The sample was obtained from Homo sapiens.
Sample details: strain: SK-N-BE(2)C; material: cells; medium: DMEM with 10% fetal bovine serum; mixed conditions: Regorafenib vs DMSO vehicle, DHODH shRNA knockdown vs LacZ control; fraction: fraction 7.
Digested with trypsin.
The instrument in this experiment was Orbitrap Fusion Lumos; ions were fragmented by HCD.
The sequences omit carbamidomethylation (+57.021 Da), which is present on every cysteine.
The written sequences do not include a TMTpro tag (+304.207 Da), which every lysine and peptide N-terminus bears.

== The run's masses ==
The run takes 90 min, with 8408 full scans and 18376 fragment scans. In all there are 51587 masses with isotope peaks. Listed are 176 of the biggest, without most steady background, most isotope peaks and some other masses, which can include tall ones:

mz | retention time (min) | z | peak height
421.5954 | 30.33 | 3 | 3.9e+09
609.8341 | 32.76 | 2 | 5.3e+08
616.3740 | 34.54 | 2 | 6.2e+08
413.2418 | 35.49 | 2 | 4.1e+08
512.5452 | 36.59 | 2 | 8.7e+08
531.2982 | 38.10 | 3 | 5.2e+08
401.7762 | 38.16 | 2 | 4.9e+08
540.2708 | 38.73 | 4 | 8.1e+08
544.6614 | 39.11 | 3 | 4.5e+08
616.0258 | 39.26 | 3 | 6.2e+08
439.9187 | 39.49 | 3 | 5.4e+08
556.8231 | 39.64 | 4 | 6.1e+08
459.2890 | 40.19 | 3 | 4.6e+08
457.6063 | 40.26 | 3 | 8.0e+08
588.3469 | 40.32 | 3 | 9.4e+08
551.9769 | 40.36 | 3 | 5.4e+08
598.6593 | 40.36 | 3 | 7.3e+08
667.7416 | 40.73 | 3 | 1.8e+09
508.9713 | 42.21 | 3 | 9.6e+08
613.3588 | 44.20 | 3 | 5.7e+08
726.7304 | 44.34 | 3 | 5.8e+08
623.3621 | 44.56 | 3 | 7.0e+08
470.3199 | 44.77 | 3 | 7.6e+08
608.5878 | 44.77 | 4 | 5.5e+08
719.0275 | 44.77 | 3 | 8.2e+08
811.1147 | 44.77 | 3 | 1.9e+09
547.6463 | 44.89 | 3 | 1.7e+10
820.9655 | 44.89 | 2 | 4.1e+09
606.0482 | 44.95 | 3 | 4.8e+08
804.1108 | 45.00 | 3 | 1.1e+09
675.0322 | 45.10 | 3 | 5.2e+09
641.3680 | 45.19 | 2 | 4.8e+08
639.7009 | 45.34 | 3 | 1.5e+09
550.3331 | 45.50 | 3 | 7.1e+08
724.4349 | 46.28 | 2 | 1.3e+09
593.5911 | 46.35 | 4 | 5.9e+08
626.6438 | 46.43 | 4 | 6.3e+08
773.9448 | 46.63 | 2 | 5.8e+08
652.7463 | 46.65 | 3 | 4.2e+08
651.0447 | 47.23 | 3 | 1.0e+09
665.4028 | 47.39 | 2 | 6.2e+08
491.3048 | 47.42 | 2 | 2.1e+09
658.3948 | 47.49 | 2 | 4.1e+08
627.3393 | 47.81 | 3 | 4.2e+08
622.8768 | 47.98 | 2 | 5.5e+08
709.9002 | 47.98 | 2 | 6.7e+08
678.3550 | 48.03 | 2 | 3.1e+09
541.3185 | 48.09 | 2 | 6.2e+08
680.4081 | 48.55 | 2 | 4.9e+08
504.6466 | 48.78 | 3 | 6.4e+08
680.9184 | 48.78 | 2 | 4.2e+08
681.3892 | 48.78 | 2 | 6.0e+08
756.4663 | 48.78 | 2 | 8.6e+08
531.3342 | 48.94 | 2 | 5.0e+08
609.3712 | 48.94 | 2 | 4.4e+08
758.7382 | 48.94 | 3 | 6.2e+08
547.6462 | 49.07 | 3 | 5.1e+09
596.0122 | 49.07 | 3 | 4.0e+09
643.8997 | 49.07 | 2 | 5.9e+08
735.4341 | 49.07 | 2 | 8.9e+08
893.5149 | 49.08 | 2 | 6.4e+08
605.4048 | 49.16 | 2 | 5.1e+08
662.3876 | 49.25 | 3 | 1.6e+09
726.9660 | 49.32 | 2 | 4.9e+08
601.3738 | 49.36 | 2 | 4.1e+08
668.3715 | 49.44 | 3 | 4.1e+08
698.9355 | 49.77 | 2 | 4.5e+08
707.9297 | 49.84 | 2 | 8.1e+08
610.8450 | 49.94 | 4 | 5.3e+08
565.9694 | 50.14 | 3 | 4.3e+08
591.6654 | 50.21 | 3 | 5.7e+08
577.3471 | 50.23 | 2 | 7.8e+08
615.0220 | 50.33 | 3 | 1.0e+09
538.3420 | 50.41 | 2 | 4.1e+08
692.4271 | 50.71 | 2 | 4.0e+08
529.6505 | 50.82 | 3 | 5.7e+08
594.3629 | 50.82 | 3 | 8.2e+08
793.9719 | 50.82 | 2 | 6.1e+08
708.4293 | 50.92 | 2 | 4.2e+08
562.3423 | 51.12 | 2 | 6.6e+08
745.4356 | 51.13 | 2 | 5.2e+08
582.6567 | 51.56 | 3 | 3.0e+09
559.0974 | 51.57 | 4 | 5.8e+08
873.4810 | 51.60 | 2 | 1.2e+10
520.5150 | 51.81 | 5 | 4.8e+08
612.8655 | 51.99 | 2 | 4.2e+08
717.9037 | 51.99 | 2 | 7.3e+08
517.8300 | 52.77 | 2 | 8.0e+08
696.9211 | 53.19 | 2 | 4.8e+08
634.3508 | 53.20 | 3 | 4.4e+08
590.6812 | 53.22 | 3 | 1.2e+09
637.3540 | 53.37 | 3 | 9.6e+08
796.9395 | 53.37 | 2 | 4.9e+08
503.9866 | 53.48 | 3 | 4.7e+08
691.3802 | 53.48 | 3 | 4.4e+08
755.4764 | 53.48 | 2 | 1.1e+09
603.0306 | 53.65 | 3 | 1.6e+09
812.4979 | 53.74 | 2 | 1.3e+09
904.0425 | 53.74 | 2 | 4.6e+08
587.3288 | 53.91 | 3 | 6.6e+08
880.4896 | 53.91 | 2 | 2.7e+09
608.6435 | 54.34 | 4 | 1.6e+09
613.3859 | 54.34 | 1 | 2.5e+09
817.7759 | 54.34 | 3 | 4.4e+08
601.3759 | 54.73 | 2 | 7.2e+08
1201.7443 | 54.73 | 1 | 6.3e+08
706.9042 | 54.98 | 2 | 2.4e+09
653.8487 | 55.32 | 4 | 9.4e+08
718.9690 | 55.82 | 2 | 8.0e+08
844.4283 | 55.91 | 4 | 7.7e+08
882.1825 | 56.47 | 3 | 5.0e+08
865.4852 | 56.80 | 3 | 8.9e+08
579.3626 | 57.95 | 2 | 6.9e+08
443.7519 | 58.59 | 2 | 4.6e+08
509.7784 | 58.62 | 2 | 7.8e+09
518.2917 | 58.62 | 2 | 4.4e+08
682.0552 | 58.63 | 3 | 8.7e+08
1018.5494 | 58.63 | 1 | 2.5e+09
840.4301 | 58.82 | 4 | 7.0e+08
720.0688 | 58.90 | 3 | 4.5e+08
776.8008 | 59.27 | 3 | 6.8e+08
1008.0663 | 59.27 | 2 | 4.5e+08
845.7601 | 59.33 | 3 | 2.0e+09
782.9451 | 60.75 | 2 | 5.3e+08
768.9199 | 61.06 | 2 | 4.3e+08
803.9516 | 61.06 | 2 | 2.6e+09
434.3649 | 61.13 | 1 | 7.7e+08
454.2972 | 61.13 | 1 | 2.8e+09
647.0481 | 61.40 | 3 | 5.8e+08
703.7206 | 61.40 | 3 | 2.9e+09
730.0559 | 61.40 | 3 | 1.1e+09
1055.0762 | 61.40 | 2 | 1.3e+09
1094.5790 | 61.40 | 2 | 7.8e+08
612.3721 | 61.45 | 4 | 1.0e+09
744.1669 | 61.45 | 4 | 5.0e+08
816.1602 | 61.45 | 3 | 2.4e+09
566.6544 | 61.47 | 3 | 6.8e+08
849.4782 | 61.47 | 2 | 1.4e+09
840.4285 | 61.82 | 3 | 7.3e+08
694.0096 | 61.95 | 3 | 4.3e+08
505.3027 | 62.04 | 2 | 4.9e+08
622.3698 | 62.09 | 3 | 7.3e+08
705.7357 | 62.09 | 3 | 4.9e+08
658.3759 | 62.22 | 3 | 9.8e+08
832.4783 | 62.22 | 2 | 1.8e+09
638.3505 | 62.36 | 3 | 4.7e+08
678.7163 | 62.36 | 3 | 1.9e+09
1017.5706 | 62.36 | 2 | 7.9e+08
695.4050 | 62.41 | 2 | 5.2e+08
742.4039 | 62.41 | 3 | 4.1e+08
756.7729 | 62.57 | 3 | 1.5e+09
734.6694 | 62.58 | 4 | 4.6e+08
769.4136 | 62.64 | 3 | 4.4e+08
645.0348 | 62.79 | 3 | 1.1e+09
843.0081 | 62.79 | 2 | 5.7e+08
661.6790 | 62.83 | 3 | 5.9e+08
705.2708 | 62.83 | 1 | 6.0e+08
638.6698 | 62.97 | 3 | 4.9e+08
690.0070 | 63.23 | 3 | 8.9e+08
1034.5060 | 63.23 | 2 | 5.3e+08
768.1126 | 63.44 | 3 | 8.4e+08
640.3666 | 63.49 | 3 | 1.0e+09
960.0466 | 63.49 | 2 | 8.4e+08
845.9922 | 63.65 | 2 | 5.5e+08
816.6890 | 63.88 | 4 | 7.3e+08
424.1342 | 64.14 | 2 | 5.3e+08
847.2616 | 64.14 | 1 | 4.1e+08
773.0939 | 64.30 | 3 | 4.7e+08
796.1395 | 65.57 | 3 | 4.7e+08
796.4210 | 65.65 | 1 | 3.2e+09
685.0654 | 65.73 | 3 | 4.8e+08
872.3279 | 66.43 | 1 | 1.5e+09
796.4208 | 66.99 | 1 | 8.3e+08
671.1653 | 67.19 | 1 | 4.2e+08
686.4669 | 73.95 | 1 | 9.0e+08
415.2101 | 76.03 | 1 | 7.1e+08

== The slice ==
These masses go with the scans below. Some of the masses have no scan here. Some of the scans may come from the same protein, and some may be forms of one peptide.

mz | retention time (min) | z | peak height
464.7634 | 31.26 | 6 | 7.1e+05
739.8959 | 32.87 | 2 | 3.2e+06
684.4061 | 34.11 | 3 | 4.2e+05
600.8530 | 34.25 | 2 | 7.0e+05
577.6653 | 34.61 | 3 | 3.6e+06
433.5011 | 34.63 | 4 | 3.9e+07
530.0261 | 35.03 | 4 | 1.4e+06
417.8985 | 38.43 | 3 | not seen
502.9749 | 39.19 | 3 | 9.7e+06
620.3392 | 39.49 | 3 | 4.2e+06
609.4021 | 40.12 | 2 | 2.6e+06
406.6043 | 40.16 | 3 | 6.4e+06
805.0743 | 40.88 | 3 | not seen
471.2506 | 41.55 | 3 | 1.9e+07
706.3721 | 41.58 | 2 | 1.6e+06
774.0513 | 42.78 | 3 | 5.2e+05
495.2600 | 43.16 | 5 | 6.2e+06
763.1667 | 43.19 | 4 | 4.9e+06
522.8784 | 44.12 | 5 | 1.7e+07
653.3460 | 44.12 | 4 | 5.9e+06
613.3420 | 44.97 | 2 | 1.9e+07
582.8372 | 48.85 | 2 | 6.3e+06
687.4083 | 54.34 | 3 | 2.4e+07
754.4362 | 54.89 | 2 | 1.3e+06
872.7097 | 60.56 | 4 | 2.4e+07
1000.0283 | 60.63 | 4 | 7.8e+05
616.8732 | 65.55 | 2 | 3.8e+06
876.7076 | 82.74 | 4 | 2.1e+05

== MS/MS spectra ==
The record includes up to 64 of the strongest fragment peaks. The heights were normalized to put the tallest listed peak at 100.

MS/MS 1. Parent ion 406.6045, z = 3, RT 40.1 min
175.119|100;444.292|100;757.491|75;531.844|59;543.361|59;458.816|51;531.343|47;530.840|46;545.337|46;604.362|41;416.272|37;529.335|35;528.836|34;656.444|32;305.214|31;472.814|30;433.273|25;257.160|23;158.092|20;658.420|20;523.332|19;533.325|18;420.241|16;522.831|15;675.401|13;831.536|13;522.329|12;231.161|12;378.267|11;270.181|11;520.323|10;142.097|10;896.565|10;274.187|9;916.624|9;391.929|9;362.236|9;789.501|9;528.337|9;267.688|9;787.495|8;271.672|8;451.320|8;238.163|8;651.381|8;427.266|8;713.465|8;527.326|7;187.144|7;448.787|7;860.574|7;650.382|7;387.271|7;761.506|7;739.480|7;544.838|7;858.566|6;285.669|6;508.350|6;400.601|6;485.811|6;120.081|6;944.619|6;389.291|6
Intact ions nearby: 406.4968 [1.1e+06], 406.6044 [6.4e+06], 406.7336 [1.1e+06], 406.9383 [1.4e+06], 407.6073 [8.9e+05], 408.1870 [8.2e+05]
What each peak is: 175.119 -> y1; 274.187 -> y2; 387.271 -> y3; 444.292 -> y4; 543.361 -> y5; 656.444 -> y6; 757.491 -> y7; 231.161 -> b1²⁺; 831.536 -> b5; 416.272 -> b5²⁺; 944.619 -> b6; 472.814 -> b6²⁺; 158.092 -> y1-NH3; 257.160 -> y2-NH3; 427.266 -> y4-NH3; 739.480 -> y7-H2O; 545.337 -> b2-NH3; 658.420 -> b3-NH3; 916.624 -> a6; 400.601 -> p-H2O³⁺; 270.181 -> LVG internal; 305.214 -> cleaved tag
Suggested sequence: RTLVGLVR (0.99)

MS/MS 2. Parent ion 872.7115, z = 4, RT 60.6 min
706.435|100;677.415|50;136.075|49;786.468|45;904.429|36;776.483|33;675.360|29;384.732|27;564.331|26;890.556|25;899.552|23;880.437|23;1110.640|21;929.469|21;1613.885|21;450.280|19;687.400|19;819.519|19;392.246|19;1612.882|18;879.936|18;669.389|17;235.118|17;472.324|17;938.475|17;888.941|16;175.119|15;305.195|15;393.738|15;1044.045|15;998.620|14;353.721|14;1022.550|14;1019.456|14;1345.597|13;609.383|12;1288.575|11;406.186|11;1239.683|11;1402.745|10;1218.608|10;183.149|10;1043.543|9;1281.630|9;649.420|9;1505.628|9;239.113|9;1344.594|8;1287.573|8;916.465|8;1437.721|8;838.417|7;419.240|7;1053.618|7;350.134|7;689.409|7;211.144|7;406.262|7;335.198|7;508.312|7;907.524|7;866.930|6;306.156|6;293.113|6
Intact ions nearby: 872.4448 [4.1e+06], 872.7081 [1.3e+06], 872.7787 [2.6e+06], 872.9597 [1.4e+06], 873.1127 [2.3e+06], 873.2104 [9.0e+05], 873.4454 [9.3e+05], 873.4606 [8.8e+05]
What each peak is: 175.119 -> y1; 472.324 -> y4; 609.383 -> y5; 305.195 -> y5²⁺; 706.435 -> y6; 353.721 -> y6²⁺; 819.519 -> y7; 890.556 -> y8; 1053.618 -> y9; 1110.640 -> y10; 1239.683 -> y11; 1402.745 -> y12; 1612.882 -> y14; 406.262 -> b1; 564.331 -> b3; 677.415 -> b4; 776.483 -> b5; 907.524 -> b6; 1022.550 -> b7; 1281.630 -> b10; 1437.721 -> b12; 838.417 -> b14²⁺; 888.941 -> b15²⁺; 938.475 -> b16²⁺; 1043.543 -> b18²⁺; 689.409 -> y6-NH3; 879.936 -> b15-H2O²⁺; 929.469 -> b16-H2O²⁺; 649.420 -> a4; 183.149 -> PI-CO internal; 211.144 -> PI internal; 235.118 -> PH internal; 239.113 -> TH internal; 293.113 -> YE internal; 306.156 -> PHA internal; 350.134 -> YEG internal; 419.240 -> ALPH internal; 136.075 -> immonium Y; 880.437 -> b15-H2O²⁺+i; 1044.045 -> b18²⁺+i; 1613.885 -> y14+i
Suggested sequence: TTGIVMDSGDGVTHTVPIYEGYALPHAILR (0.99)

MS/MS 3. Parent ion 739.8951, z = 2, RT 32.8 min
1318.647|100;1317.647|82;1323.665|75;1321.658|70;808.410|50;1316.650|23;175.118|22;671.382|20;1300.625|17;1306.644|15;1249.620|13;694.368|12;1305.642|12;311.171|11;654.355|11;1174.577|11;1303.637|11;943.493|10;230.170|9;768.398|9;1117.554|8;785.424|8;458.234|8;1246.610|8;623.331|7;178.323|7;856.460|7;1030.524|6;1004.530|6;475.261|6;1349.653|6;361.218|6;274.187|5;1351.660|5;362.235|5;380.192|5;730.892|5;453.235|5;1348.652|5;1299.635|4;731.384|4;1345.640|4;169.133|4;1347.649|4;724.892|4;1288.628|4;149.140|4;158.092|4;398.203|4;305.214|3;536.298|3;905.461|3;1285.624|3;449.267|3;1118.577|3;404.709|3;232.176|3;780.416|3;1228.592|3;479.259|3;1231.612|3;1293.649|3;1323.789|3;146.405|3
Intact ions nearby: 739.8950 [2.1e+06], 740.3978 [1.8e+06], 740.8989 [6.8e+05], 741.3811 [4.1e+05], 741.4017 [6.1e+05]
What each peak is: 175.118 -> y1; 274.187 -> y2; 361.218 -> y3; 475.261 -> y4; 671.382 -> y6; 785.424 -> y7; 856.460 -> y8; 943.493 -> y9; 1030.524 -> y10; 1117.554 -> y11; 362.235 -> b1; 449.267 -> b2; 536.298 -> b3; 623.331 -> b4; 694.368 -> b5; 808.410 -> b6; 905.461 -> b7; 1004.530 -> b8; 1118.577 -> b9; 158.092 -> y1-NH3; 458.234 -> y4-NH3; 654.355 -> y6-NH3; 768.398 -> y7-NH3; 780.416 -> a6; 730.892 -> p-H2O²⁺; 731.384 -> p-NH3²⁺; 311.171 -> NPV internal; 398.203 -> PVNS internal; 305.214 -> cleaved tag
Suggested sequence: GSSSANPVNSVR (0.99)

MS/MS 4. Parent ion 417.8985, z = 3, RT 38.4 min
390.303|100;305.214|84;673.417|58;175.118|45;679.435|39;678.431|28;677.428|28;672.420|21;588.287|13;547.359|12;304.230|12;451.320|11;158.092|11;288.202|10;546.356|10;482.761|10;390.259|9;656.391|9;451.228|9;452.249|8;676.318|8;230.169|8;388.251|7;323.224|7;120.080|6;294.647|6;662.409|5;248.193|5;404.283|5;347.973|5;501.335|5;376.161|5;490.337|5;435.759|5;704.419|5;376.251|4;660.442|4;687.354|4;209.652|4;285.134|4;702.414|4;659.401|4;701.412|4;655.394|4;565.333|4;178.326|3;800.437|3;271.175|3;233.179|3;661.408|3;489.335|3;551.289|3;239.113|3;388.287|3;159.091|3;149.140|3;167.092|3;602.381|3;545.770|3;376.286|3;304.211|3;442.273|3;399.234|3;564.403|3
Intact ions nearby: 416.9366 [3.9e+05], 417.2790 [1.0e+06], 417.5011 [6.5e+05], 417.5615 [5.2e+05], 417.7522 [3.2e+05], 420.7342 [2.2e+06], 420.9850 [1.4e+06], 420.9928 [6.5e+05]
What each peak is: 175.118 -> y1; 451.228 -> y3; 588.287 -> y4; 294.647 -> y4²⁺; 687.354 -> y5; 800.437 -> y6; 452.249 -> b1; 565.333 -> b2; 158.092 -> y1-NH3; 501.335 -> b2-CH4SO; 120.080 -> immonium F; 305.214 -> cleaved tag
Suggested sequence: M[Oxidation]LVHFER (0.98)

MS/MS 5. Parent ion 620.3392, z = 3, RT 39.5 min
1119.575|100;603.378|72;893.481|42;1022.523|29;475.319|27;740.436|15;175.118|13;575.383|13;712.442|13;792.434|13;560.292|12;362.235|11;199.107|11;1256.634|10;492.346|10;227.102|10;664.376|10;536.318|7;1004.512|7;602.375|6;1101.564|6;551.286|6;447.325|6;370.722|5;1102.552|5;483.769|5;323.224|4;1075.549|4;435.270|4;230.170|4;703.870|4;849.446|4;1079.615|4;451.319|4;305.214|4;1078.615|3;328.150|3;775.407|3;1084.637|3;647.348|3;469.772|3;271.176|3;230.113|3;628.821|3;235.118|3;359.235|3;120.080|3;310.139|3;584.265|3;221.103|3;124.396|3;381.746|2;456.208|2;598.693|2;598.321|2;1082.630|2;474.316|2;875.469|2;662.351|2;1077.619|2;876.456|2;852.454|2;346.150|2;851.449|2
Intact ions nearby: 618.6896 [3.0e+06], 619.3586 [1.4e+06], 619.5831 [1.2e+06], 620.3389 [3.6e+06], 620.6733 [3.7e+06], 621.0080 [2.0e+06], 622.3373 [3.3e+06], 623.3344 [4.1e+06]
What each peak is: 175.118 -> y1; 435.270 -> y3; 536.318 -> y4; 664.376 -> y5; 792.434 -> y6; 893.481 -> y7; 1022.523 -> y8; 1119.575 -> y9; 560.292 -> y9²⁺; 1256.634 -> y10; 628.821 -> y10²⁺; 362.235 -> b1; 475.319 -> b2; 603.378 -> b3; 740.436 -> b4; 370.722 -> b4²⁺; 483.769 -> b6²⁺; 598.321 -> b8²⁺; 662.351 -> b9²⁺; 271.176 -> y2-NH3; 647.348 -> y5-NH3; 775.407 -> y6-NH3; 875.469 -> y7-H2O; 876.456 -> y7-NH3; 1004.512 -> y8-H2O; 1101.564 -> y9-H2O; 1102.552 -> y9-NH3; 551.286 -> y9-H2O²⁺; 703.870 -> b10-H2O²⁺; 447.325 -> a2; 575.383 -> a3; 712.442 -> a4; 199.107 -> PE-CO internal; 227.102 -> PE internal; 230.113 -> TQ internal; 235.118 -> HP internal; 310.139 -> PET-H2O internal; 328.150 -> PET internal; 456.208 -> PETQ internal; 584.265 -> PETQQ internal; 120.080 -> immonium F; 305.214 -> cleaved tag
Suggested sequence: GLQHPETQQTFIR (0.99)

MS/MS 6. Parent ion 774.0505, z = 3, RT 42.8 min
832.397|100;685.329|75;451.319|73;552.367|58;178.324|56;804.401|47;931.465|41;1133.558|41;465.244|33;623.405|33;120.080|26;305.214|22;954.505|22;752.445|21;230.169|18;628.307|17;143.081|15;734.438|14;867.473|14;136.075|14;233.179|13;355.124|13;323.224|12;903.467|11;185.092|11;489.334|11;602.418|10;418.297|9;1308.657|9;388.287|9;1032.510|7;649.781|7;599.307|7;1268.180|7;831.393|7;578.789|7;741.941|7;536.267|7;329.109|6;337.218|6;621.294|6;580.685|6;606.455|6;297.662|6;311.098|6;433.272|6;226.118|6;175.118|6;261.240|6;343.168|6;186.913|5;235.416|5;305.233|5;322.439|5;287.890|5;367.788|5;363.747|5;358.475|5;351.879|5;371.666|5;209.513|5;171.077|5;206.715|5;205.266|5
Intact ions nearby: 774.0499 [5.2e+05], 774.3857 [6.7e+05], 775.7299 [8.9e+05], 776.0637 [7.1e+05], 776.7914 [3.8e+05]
What each peak is: 451.319 -> y1; 552.367 -> y2; 623.405 -> y3; 752.445 -> y4; 465.244 -> b1; 628.307 -> b2; 685.329 -> b3; 832.397 -> b4; 931.465 -> b5; 1032.510 -> b6; 734.438 -> y4-H2O; 804.401 -> a4; 903.467 -> a5; 120.080 -> immonium F; 136.075 -> immonium Y; 305.214 -> cleaved tag
Suggested sequence: CYGFVTM[Oxidation]STAEEATK picked at isotope +1 (0.99)

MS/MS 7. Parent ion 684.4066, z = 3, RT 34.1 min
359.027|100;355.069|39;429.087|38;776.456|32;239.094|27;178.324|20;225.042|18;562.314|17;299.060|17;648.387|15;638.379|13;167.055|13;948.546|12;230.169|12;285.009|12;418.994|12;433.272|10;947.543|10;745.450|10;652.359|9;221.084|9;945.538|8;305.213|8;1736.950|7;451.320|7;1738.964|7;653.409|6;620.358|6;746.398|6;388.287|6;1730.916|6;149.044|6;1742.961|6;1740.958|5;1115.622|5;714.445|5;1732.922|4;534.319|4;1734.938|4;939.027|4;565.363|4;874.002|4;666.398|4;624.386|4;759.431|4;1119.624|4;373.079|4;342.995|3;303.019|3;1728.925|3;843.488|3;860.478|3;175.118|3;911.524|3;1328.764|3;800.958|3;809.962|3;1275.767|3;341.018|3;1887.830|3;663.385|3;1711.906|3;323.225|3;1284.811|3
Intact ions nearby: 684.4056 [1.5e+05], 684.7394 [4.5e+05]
What each peak is: 451.320 -> y1; 565.363 -> y2; 776.456 -> y4; 653.409 -> y6²⁺; 745.450 -> y8²⁺; 433.272 -> b1; 562.314 -> b2; 746.398 -> b4; 638.379 -> b6²⁺; 759.431 -> y4-NH3; 534.319 -> a2; 305.213 -> cleaved tag
Suggested sequence: QEPSPKPNNK (0.99)

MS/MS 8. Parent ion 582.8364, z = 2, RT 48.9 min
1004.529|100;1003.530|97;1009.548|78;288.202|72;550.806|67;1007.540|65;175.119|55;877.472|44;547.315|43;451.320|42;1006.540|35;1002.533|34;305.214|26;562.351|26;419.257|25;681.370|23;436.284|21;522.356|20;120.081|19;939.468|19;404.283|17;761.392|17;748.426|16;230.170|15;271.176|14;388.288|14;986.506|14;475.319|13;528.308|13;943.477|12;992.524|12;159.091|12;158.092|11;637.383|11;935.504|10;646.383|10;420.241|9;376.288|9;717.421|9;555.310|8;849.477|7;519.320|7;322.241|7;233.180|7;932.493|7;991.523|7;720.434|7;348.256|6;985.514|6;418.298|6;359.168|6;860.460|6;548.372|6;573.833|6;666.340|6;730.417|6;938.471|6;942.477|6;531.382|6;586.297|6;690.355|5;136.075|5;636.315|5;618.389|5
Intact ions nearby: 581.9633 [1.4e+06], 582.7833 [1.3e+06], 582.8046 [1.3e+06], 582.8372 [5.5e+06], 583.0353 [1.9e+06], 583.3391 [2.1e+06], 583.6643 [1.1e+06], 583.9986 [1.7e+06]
What each peak is: 175.119 -> y1; 288.202 -> y2; 690.355 -> y5; 761.392 -> y6; 404.283 -> b1; 475.319 -> b2; 562.351 -> b3; 748.426 -> b4; 877.472 -> b5; 158.092 -> y1-NH3; 271.176 -> y2-NH3; 586.297 -> y4-NH3; 730.417 -> b4-H2O; 376.288 -> a1; 720.434 -> a4; 849.477 -> a5; 573.833 -> p-H2O²⁺; 159.091 -> immonium W; 305.214 -> cleaved tag
Suggested sequence: VASWELR (0.99)

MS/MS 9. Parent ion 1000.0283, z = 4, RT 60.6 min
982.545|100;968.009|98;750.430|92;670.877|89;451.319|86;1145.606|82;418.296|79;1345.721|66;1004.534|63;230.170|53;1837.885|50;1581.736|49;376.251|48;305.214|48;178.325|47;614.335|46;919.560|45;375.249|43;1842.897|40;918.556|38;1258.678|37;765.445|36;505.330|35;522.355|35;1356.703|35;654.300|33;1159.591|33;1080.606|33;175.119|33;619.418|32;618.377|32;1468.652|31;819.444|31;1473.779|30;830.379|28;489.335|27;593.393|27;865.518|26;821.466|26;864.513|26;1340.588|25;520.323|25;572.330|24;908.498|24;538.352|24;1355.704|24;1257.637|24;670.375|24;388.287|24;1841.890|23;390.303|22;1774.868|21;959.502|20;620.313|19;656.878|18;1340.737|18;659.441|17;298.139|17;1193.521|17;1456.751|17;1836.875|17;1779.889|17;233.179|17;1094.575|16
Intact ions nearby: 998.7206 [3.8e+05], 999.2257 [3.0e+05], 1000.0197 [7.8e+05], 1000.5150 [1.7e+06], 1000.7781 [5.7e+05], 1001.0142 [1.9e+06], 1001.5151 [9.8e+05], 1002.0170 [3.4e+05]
What each peak is: 451.319 -> y1; 750.430 -> y4; 821.466 -> y5; 908.498 -> y6; 1094.575 -> y7; 1257.637 -> y8; 1779.889 -> y13; 614.335 -> b5²⁺; 1340.737 -> b6; 670.877 -> b6²⁺; 819.444 -> b9²⁺; 1004.534 -> b12²⁺; 620.313 -> y8-H2O²⁺; 298.139 -> PAE internal; 305.214 -> cleaved tag
Suggested sequence: CSENKLPAELQELPGLSHQYWSAPSDK (0.90)

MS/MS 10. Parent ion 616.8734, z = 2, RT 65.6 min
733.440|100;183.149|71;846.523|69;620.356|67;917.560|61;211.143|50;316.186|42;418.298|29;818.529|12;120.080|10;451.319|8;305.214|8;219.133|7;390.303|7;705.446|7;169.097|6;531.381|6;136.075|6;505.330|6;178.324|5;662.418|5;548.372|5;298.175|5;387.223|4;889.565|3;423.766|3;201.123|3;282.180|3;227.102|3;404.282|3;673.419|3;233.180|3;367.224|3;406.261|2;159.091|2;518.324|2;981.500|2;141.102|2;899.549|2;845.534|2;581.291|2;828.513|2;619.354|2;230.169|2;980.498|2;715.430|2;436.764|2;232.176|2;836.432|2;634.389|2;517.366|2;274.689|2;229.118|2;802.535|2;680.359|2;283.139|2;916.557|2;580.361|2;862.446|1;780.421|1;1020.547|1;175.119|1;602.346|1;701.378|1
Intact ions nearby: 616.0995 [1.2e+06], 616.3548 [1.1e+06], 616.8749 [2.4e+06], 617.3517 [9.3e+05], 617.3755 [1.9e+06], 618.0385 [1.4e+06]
What each peak is: 219.133 -> y2; 316.186 -> y3; 387.223 -> y4; 418.298 -> b1; 505.330 -> b2; 620.356 -> b3; 733.440 -> b4; 846.523 -> b5; 917.560 -> b6; 201.123 -> y2-H2O; 298.175 -> y3-H2O; 602.346 -> b3-H2O; 715.430 -> b4-H2O; 828.513 -> b5-H2O; 899.549 -> b6-H2O; 390.303 -> a1; 705.446 -> a4; 818.529 -> a5; 889.565 -> a6; 141.102 -> AP-CO internal; 169.097 -> AP internal; 183.149 -> PI-CO internal; 211.143 -> PI internal; 229.118 -> DL internal; 282.180 -> LAP internal; 305.214 -> cleaved tag
Suggested sequence: LSDLLAPIS (0.99)

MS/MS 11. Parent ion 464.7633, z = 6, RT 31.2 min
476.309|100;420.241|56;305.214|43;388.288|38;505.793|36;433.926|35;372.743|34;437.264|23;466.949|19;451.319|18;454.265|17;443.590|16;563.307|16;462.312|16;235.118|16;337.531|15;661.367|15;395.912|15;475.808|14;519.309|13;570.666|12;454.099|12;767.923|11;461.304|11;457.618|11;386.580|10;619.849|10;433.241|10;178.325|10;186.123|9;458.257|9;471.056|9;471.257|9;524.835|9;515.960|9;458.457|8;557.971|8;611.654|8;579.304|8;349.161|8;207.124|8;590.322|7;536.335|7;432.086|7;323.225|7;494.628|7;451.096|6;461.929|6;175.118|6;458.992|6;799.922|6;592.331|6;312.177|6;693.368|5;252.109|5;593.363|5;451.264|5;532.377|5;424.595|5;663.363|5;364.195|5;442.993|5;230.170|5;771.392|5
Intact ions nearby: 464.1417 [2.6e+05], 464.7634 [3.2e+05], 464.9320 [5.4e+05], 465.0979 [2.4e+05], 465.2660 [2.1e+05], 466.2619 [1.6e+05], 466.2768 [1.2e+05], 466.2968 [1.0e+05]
What each peak is: 451.319 -> y1; 372.743 -> y3²⁺; 437.264 -> y4²⁺; 505.793 -> y5²⁺; 337.531 -> y5³⁺; 563.307 -> y6²⁺; 619.849 -> y7²⁺; 693.368 -> y8²⁺; 799.922 -> y10²⁺; 579.304 -> y11³⁺; 611.654 -> y12³⁺; 420.241 -> b1; 519.309 -> b2; 476.309 -> b3²⁺; 524.835 -> b4²⁺; 593.363 -> b5²⁺; 395.912 -> b5³⁺; 433.926 -> b6³⁺; 466.949 -> b7³⁺; 515.960 -> b8³⁺; 661.367 -> y8-CH4SO²⁺; 767.923 -> y10-CH4SO²⁺; 454.099 -> p-CH4SO⁶⁺; 461.929 -> p-NH3⁶⁺; 207.124 -> PH-CO internal; 235.118 -> PH internal; 252.109 -> HN internal; 349.161 -> PHN internal; 532.377 -> VK internal; 305.214 -> cleaved tag; 454.265 -> p-CH4SO⁶⁺+i
Suggested sequence: DVKPHNVM[Oxidation]IDHEHRK (0.99)

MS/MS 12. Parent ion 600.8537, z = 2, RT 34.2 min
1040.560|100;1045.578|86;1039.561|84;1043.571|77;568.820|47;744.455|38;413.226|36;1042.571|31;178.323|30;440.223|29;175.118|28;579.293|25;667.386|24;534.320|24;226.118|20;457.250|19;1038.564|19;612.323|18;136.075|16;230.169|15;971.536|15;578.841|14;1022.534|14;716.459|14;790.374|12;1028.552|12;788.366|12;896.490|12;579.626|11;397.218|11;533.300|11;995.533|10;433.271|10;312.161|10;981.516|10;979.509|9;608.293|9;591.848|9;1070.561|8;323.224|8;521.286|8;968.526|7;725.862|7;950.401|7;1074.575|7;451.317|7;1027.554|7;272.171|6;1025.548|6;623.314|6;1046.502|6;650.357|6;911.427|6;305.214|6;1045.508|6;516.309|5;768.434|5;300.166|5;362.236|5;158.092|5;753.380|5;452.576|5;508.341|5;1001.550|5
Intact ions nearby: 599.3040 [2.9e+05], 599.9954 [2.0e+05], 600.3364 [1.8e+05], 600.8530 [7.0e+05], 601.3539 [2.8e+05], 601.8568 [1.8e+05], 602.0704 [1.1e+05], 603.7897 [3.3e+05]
What each peak is: 175.118 -> y1; 457.250 -> y4; 667.386 -> y6; 768.434 -> y7; 362.236 -> b1; 433.271 -> b2; 534.320 -> b3; 744.455 -> b5; 158.092 -> y1-NH3; 440.223 -> y4-NH3; 650.357 -> y6-NH3; 516.309 -> b3-H2O; 716.459 -> a5; 591.848 -> p-H2O²⁺; 305.214 -> cleaved tag
Suggested sequence: GATPLPQGR (0.99)

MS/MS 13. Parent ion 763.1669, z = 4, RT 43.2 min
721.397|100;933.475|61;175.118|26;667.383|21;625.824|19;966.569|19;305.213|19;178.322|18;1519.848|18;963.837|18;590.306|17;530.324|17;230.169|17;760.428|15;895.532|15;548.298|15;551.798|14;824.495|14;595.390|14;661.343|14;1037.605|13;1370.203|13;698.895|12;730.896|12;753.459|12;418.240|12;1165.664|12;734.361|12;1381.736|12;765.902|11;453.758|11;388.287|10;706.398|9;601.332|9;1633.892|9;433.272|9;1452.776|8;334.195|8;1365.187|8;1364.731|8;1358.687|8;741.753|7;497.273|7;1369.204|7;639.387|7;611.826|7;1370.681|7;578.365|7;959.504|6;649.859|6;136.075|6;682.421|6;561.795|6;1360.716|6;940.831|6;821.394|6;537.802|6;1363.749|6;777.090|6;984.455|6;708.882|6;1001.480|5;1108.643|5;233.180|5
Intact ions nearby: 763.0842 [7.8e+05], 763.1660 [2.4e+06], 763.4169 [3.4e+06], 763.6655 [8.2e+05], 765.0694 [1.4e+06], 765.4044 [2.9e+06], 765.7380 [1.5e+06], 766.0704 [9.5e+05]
What each peak is: 175.118 -> y1; 721.397 -> y6; 933.475 -> y8; 1519.848 -> y11; 760.428 -> y11²⁺; 1633.892 -> y12; 433.272 -> b1; 548.298 -> b2; 734.361 -> b4; 821.394 -> b5; 984.455 -> b6; 708.882 -> b7²⁺; 765.902 -> b8²⁺; 706.398 -> b11³⁺; 777.090 -> b13³⁺; 1381.736 -> b17²⁺; 136.075 -> immonium Y; 305.213 -> cleaved tag
Suggested sequence: QDGESYKNPGKPDGVNYIR (0.99)

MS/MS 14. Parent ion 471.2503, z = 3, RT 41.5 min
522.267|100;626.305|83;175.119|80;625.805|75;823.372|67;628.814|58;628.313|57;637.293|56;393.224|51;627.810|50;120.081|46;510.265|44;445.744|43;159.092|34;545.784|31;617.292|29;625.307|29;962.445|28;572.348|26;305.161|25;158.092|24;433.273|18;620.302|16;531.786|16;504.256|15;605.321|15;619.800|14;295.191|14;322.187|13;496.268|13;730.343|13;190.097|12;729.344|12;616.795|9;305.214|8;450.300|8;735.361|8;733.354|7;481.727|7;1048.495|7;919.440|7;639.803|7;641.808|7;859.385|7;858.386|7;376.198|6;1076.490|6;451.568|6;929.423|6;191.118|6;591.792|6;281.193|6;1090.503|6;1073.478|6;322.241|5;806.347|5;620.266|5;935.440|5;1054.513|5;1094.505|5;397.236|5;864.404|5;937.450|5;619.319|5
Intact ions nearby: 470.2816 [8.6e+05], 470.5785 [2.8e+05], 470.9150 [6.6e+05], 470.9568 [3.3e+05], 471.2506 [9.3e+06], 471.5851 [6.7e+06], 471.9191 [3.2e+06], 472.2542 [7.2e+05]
What each peak is: 175.119 -> y1; 322.187 -> y2; 393.224 -> y3; 522.267 -> y4; 637.293 -> y5; 823.372 -> y6; 433.273 -> b1; 295.191 -> b2²⁺; 445.744 -> b4²⁺; 510.265 -> b5²⁺; 545.784 -> b6²⁺; 619.319 -> b7²⁺; 158.092 -> y1-NH3; 305.161 -> y2-NH3; 376.198 -> y3-NH3; 504.256 -> y4-H2O; 620.266 -> y5-NH3; 806.347 -> y6-NH3; 962.445 -> y7-NH3; 481.727 -> y7-NH3²⁺; 572.348 -> b2-NH3; 120.081 -> immonium F; 159.092 -> immonium W; 305.214 -> cleaved tag
Suggested sequence: QRWDEAFR (0.99)

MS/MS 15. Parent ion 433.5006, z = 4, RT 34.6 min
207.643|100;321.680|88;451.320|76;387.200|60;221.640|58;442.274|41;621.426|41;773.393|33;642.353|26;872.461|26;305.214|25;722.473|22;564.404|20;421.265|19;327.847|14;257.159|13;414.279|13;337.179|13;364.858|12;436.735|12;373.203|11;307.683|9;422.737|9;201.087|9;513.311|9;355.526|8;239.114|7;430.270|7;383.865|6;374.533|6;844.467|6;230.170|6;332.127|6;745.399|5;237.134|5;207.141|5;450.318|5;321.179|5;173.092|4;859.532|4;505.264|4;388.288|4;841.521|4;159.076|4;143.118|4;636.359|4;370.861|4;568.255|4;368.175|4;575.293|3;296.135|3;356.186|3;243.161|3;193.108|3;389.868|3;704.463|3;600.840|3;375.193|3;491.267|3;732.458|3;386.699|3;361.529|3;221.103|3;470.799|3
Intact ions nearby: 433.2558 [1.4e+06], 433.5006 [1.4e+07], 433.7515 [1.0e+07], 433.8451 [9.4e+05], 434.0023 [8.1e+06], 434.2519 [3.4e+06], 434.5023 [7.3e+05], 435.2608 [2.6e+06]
What each peak is: 451.320 -> y1; 564.404 -> y2; 621.426 -> y3; 722.473 -> y4; 859.532 -> y5; 430.270 -> y5²⁺; 442.274 -> b1; 221.640 -> b1²⁺; 513.311 -> b2; 257.159 -> b2²⁺; 642.353 -> b3; 321.680 -> b3²⁺; 773.393 -> b4; 387.200 -> b4²⁺; 872.461 -> b5; 436.735 -> b5²⁺; 505.264 -> b6²⁺; 337.179 -> b6³⁺; 370.861 -> b7³⁺; 389.868 -> b8³⁺; 704.463 -> y4-H2O; 841.521 -> y5-H2O; 421.265 -> y5-H2O²⁺; 470.799 -> y6-H2O²⁺; 600.840 -> y8-H2O²⁺; 636.359 -> y9-H2O²⁺; 575.293 -> b8-H2O²⁺; 414.279 -> a1; 745.399 -> a4; 844.467 -> a5; 159.076 -> TG internal; 173.092 -> AE-CO internal; 201.087 -> AE internal; 221.103 -> HT-H2O internal; 237.134 -> VH internal; 239.114 -> HT internal; 296.135 -> HTG internal; 332.127 -> AEM internal; 368.175 -> MVH internal; 305.214 -> cleaved tag
Suggested sequence: HAEMVHTGLK (0.99)

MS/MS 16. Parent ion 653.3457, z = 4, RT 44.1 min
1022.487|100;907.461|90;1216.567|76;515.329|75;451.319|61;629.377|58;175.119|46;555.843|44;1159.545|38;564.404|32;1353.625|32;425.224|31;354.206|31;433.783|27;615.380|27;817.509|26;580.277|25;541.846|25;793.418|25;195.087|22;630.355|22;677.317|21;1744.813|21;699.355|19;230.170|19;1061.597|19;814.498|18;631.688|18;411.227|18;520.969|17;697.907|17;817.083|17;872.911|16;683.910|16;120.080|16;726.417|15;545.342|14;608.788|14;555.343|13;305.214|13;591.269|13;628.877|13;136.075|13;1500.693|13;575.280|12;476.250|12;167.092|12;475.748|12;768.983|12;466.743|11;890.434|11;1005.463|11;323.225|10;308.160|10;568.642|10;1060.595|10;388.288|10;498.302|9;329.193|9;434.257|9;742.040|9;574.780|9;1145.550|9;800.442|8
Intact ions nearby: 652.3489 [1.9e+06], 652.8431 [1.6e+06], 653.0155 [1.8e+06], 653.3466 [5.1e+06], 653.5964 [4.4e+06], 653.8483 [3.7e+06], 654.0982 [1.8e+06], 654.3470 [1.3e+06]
What each peak is: 175.119 -> y1; 515.329 -> y4; 630.355 -> y5; 793.418 -> y6; 907.461 -> y7; 1022.487 -> y8; 1159.545 -> y9; 580.277 -> y9²⁺; 1216.567 -> y10; 608.788 -> y10²⁺; 1353.625 -> y11; 677.317 -> y11²⁺; 1500.693 -> y12; 1744.813 -> y14; 872.911 -> y14²⁺; 433.783 -> b2²⁺; 555.843 -> b4²⁺; 629.377 -> b5²⁺; 697.907 -> b6²⁺; 726.417 -> b7²⁺; 568.642 -> b9³⁺; 699.355 -> b12³⁺; 742.040 -> b13³⁺; 498.302 -> y4-NH3; 890.434 -> y7-NH3; 1005.463 -> y8-NH3; 167.092 -> HG-CO internal; 195.087 -> HG internal; 120.080 -> immonium F; 136.075 -> immonium Y; 305.214 -> cleaved tag
Suggested sequence: KEPFFHGHDNYDQLVR (0.99)

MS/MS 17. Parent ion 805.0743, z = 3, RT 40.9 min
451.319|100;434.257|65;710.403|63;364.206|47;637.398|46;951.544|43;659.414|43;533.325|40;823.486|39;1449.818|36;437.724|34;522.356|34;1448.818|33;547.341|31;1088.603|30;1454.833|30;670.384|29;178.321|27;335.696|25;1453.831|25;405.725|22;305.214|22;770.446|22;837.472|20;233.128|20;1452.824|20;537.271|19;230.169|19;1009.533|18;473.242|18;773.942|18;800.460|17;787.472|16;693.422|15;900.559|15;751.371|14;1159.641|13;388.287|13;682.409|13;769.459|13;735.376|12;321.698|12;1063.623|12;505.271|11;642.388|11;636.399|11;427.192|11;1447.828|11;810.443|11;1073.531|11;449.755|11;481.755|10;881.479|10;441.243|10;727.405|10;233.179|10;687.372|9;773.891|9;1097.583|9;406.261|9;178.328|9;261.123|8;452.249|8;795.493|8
What each peak is: 451.319 -> y1; 637.398 -> y2; 800.460 -> y3; 434.257 -> b1; 533.325 -> b2; 670.384 -> b3; 335.696 -> b3²⁺; 727.405 -> b4; 364.206 -> b4²⁺; 437.724 -> b5²⁺; 473.242 -> b6²⁺; 1073.531 -> b7; 537.271 -> b7²⁺; 810.443 -> b5-CH4SO; 881.479 -> b6-CH4SO; 1009.533 -> b7-CH4SO; 406.261 -> a1; 642.388 -> a3; 427.192 -> PSQN internal; 305.214 -> cleaved tag
Suggested sequence: EVHGM[Oxidation]AQPSQNNYWK (0.99)
Apparently also in the isolation window: M[Oxidation]GGGGAMNM[Oxidation]GDPYGSGGQK, 3+, precursor 804.71. Ions: 636.399 -> y3; 693.422 -> y4; 751.371 -> b6; 837.472 -> y6; 1097.583 -> y8

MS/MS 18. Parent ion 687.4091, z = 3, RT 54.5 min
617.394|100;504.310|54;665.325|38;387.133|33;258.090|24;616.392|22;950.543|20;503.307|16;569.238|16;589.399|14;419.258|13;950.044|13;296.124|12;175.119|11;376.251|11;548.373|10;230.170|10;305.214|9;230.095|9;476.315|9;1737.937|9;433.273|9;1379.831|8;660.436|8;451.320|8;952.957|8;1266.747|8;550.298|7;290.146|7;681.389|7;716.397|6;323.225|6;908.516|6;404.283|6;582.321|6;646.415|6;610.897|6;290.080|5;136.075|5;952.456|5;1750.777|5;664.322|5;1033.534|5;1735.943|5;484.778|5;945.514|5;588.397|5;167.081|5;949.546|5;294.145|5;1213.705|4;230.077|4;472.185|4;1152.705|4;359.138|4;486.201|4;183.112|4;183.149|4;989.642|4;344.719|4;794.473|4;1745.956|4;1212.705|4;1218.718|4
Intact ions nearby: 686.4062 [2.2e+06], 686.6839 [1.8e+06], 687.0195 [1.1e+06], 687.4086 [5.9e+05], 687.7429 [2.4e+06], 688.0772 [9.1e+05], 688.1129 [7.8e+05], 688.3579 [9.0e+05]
What each peak is: 451.320 -> y1; 548.373 -> y2; 989.642 -> y6; 1152.705 -> y7; 1266.747 -> y8; 1379.831 -> y9; 419.258 -> b1; 582.321 -> b2; 681.389 -> b3; 794.473 -> b4; 908.516 -> b5; 136.075 -> immonium Y; 305.214 -> cleaved tag
Suggested sequence: NYVLNYLATRPK (0.90)

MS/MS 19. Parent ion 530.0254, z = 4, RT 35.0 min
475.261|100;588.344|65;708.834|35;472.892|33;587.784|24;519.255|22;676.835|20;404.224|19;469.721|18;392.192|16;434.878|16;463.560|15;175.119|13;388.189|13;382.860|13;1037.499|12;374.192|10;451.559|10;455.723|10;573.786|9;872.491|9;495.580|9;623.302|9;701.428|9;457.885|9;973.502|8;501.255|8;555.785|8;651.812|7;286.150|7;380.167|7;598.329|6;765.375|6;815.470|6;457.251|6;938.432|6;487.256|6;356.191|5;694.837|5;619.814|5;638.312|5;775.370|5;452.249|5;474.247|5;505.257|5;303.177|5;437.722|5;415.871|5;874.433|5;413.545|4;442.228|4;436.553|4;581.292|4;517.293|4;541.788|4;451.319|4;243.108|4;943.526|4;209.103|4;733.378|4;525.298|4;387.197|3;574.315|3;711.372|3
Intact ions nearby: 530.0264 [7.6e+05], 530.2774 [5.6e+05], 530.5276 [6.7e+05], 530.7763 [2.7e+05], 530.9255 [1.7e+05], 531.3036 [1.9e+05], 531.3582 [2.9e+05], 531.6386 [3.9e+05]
What each peak is: 175.119 -> y1; 303.177 -> y2; 404.224 -> y3; 475.261 -> y4; 588.344 -> y5; 701.428 -> y6; 815.470 -> y7; 872.491 -> y8; 943.526 -> y9; 452.249 -> b1; 581.292 -> b2; 638.312 -> b3; 775.370 -> b4; 388.189 -> b4²⁺; 938.432 -> b5; 469.721 -> b5²⁺; 1037.499 -> b6; 519.255 -> b6²⁺; 587.784 -> b7²⁺; 392.192 -> b7³⁺; 623.302 -> b8²⁺; 415.871 -> b8³⁺; 651.812 -> b9²⁺; 434.878 -> b9³⁺; 708.834 -> b10²⁺; 472.892 -> b10³⁺; 765.375 -> b11²⁺; 286.150 -> y2-NH3; 387.197 -> y3-NH3; 457.251 -> y4-H2O; 517.293 -> b2-CH4SO; 574.315 -> b3-CH4SO; 711.372 -> b4-CH4SO; 874.433 -> b5-CH4SO; 973.502 -> b6-CH4SO; 209.103 -> HA internal; 243.108 -> AGN internal; 356.191 -> AGNI internal; 380.167 -> HAGN internal
Suggested sequence: M[Oxidation]EGHYVHAGNIIATQR (0.99)

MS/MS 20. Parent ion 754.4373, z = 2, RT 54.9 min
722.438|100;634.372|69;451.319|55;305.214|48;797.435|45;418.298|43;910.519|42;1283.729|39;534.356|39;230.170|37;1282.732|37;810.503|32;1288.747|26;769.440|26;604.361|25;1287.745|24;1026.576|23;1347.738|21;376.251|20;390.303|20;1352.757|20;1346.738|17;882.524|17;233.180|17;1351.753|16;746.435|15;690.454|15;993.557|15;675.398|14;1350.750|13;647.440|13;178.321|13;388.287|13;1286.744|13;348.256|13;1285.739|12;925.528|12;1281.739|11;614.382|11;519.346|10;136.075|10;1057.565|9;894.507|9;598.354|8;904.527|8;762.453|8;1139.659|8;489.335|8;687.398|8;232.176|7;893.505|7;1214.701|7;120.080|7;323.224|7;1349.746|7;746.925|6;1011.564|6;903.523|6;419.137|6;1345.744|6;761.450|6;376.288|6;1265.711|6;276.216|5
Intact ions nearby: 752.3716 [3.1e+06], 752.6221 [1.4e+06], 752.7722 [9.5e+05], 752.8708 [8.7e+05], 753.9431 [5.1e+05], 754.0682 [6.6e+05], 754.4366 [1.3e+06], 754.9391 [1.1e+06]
What each peak is: 451.319 -> y1; 598.354 -> y2; 418.298 -> b1; 519.346 -> b2; 634.372 -> b3; 797.435 -> b4; 910.519 -> b5; 534.356 -> y2-CH4SO; 647.440 -> y3-CH4SO; 810.503 -> y4-CH4SO; 925.528 -> y5-CH4SO; 1026.576 -> y6-CH4SO; 993.557 -> b6-CH4SO; 390.303 -> a1; 769.440 -> a4; 882.524 -> a5; 722.438 -> p-CH4SO²⁺; 136.075 -> immonium Y; 305.214 -> cleaved tag
Suggested sequence: LTDYLM[Oxidation]K (0.99)

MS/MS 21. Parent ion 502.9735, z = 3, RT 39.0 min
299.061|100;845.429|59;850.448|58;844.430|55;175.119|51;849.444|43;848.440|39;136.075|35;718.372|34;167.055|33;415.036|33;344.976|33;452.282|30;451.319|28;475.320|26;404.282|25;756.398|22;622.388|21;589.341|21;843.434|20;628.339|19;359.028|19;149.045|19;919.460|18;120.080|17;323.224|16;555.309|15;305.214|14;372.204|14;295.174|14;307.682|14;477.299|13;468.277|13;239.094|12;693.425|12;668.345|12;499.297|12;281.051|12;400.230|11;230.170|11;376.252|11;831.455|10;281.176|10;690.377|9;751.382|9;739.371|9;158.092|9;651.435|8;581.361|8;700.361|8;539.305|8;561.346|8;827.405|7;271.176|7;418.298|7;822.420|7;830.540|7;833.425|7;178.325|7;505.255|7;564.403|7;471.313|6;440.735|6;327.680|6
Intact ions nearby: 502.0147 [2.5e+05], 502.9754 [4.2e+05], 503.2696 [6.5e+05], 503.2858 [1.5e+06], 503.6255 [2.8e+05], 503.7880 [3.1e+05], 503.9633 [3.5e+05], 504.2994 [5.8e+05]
What each peak is: 451.319 -> y1; 564.403 -> y2; 651.435 -> y3; 477.299 -> b2; 307.682 -> b3²⁺; 372.204 -> b4²⁺; 305.214 -> cleaved tag
Suggested sequence: TAHEISLK (0.90)

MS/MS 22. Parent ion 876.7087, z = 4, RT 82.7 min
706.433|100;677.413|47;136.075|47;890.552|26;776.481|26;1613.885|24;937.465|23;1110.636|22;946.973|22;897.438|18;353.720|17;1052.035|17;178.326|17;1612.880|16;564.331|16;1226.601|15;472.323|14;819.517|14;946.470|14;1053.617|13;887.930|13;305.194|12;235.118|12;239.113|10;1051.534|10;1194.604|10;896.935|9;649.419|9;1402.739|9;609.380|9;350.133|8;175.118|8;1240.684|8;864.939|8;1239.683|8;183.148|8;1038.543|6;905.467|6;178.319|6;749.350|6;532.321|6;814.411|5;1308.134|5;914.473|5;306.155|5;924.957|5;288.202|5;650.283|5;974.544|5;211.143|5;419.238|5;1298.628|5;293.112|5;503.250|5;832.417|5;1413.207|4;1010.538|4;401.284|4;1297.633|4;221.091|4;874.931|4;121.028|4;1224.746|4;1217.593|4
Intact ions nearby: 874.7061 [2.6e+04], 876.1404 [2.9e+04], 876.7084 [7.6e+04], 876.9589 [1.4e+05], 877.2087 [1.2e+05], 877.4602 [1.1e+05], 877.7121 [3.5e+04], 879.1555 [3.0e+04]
Against scan 2, the neutral mass is about 15.99 Da heavier. Recurring here: that scan's y6²⁺, y7, y8, y9, y10, y11, y12 and y14. Moved by the same mass, divided by the ion's charge: scan 2's b7 to 1038.543, b10 to 1297.633, b15²⁺ to 896.935, b16²⁺ to 946.470, b18²⁺ to 1051.534.
What each peak is: 175.118 -> y1; 288.202 -> y2; 401.284 -> y3; 472.323 -> y4; 609.380 -> y5; 305.194 -> y5²⁺; 706.433 -> y6; 353.720 -> y6²⁺; 819.517 -> y7; 890.552 -> y8; 1053.617 -> y9; 1110.636 -> y10; 1239.683 -> y11; 1402.739 -> y12; 1612.880 -> y14; 564.331 -> b3; 677.413 -> b4; 776.481 -> b5; 1038.543 -> b7; 1297.633 -> b10; 896.935 -> b15²⁺; 946.470 -> b16²⁺; 1051.534 -> b18²⁺; 974.544 -> b7-CH4SO; 887.930 -> b15-H2O²⁺; 937.465 -> b16-H2O²⁺; 1298.628 -> b22-H2O²⁺; 649.419 -> a4; 183.148 -> PI-CO internal; 211.143 -> PI internal; 221.091 -> GY internal; 235.118 -> PH internal; 239.113 -> TH internal; 293.112 -> YE internal; 306.155 -> PHA internal; 350.133 -> YEG internal; 419.238 -> ALPH internal; 503.250 -> PIYE internal; 532.321 -> PHAIL internal; 136.075 -> immonium Y; 897.438 -> b15²⁺+i; 946.973 -> b16²⁺+i; 1052.035 -> b18²⁺+i; 1240.684 -> y11+i; 1613.885 -> y14+i
Suggested sequence: TTGIVM[Oxidation]DSGDGVTHTVPIYEGYALPHAILR (0.99)

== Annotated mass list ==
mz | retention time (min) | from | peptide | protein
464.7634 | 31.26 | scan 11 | DVKPHNVM[Oxidation]IDHEHRK | CSNK2A1 (or a close relative)
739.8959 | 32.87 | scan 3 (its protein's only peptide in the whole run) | GSSSANPVNSVR | KIF2C (rests on one peptide)
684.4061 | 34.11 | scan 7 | QEPSPKPNNK | CPSF7
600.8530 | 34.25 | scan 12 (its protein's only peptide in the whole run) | GATPLPQGR | PRRT4 (rests on one peptide)
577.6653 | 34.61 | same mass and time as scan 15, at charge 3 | HAEMVHTGLK | CAP1
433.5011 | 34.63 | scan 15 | HAEMVHTGLK | CAP1
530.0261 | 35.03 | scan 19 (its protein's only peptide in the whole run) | M[Oxidation]EGHYVHAGNIIATQR | MRPL27 (rests on one peptide)
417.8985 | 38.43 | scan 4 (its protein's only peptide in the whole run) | M[Oxidation]LVHFER | PHF20L1 (rests on one peptide)
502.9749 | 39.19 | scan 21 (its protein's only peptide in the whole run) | TAHEISLK | NCOR1 (rests on one peptide)
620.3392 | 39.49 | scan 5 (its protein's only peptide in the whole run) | GLQHPETQQTFIR | TMCO6 (rests on one peptide)
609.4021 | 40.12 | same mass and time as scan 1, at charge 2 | RTLVGLVR | XPO7
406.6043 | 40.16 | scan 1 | RTLVGLVR | XPO7
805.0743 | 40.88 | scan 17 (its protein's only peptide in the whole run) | EVHGM[Oxidation]AQPSQNNYWK | SDF2 (rests on one peptide)
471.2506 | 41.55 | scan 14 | QRWDEAFR | APEX1
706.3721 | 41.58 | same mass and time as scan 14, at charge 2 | QRWDEAFR | APEX1
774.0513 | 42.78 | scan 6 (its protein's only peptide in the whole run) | CYGFVTM[Oxidation]STAEEATK picked at isotope +1 | SAFB (rests on one peptide)
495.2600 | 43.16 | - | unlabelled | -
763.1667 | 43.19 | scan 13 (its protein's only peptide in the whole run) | QDGESYKNPGKPDGVNYIR | JAM3 (rests on one peptide)
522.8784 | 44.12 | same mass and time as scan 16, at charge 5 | KEPFFHGHDNYDQLVR | CSNK2A1
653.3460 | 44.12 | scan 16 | KEPFFHGHDNYDQLVR | CSNK2A1
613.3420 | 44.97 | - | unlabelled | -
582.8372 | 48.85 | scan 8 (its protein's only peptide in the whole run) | VASWELR | SMARCD1 (or a close relative) (rests on one peptide)
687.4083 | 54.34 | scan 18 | NYVLNYLATRPK | XPO7
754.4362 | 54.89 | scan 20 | LTDYLM[Oxidation]K | ACTG1 (or a close relative)
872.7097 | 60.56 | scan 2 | TTGIVMDSGDGVTHTVPIYEGYALPHAILR | ACTG1 (or a close relative)
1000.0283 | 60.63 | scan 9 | CSENKLPAELQELPGLSHQYWSAPSDK | APEX1
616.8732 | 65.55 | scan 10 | LSDLLAPIS | CAP1
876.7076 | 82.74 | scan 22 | TTGIVM[Oxidation]DSGDGVTHTVPIYEGYALPHAILR | ACTG1 (or a close relative)

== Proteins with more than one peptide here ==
- Scans 1 and 18: 2 peptides of Exportin-7 (XPO7, Q9UIA9). These scans cover residues 88-99 and 717-724 of its 1087 residues.
- Scans 2, 20 and 22: 2 peptides of Actin, cytoplasmic 2 (ACTG1, P63261). These scans cover residues 148-177 and 185-191 of its 375 residues. Each could also come from a close relative.
- Scans 9 and 14: 2 peptides of DNA repair nuclease/redox regulator APEX1 (APEX1, P27695). These scans cover residues 99-125 and 186-193 of its 318 residues.
- Scans 10 and 15: 2 peptides of Adenylyl cyclase-associated protein 1 (CAP1, Q01518). These scans cover residues 72-81 and 101-109 of its 475 residues.
- Scans 11 and 16: 2 peptides of Casein kinase II subunit alpha (CSNK2A1, P68400). These scans cover residues 156-170 and 229-244 of its 391 residues. 1 of the peptides could also come from a close relative.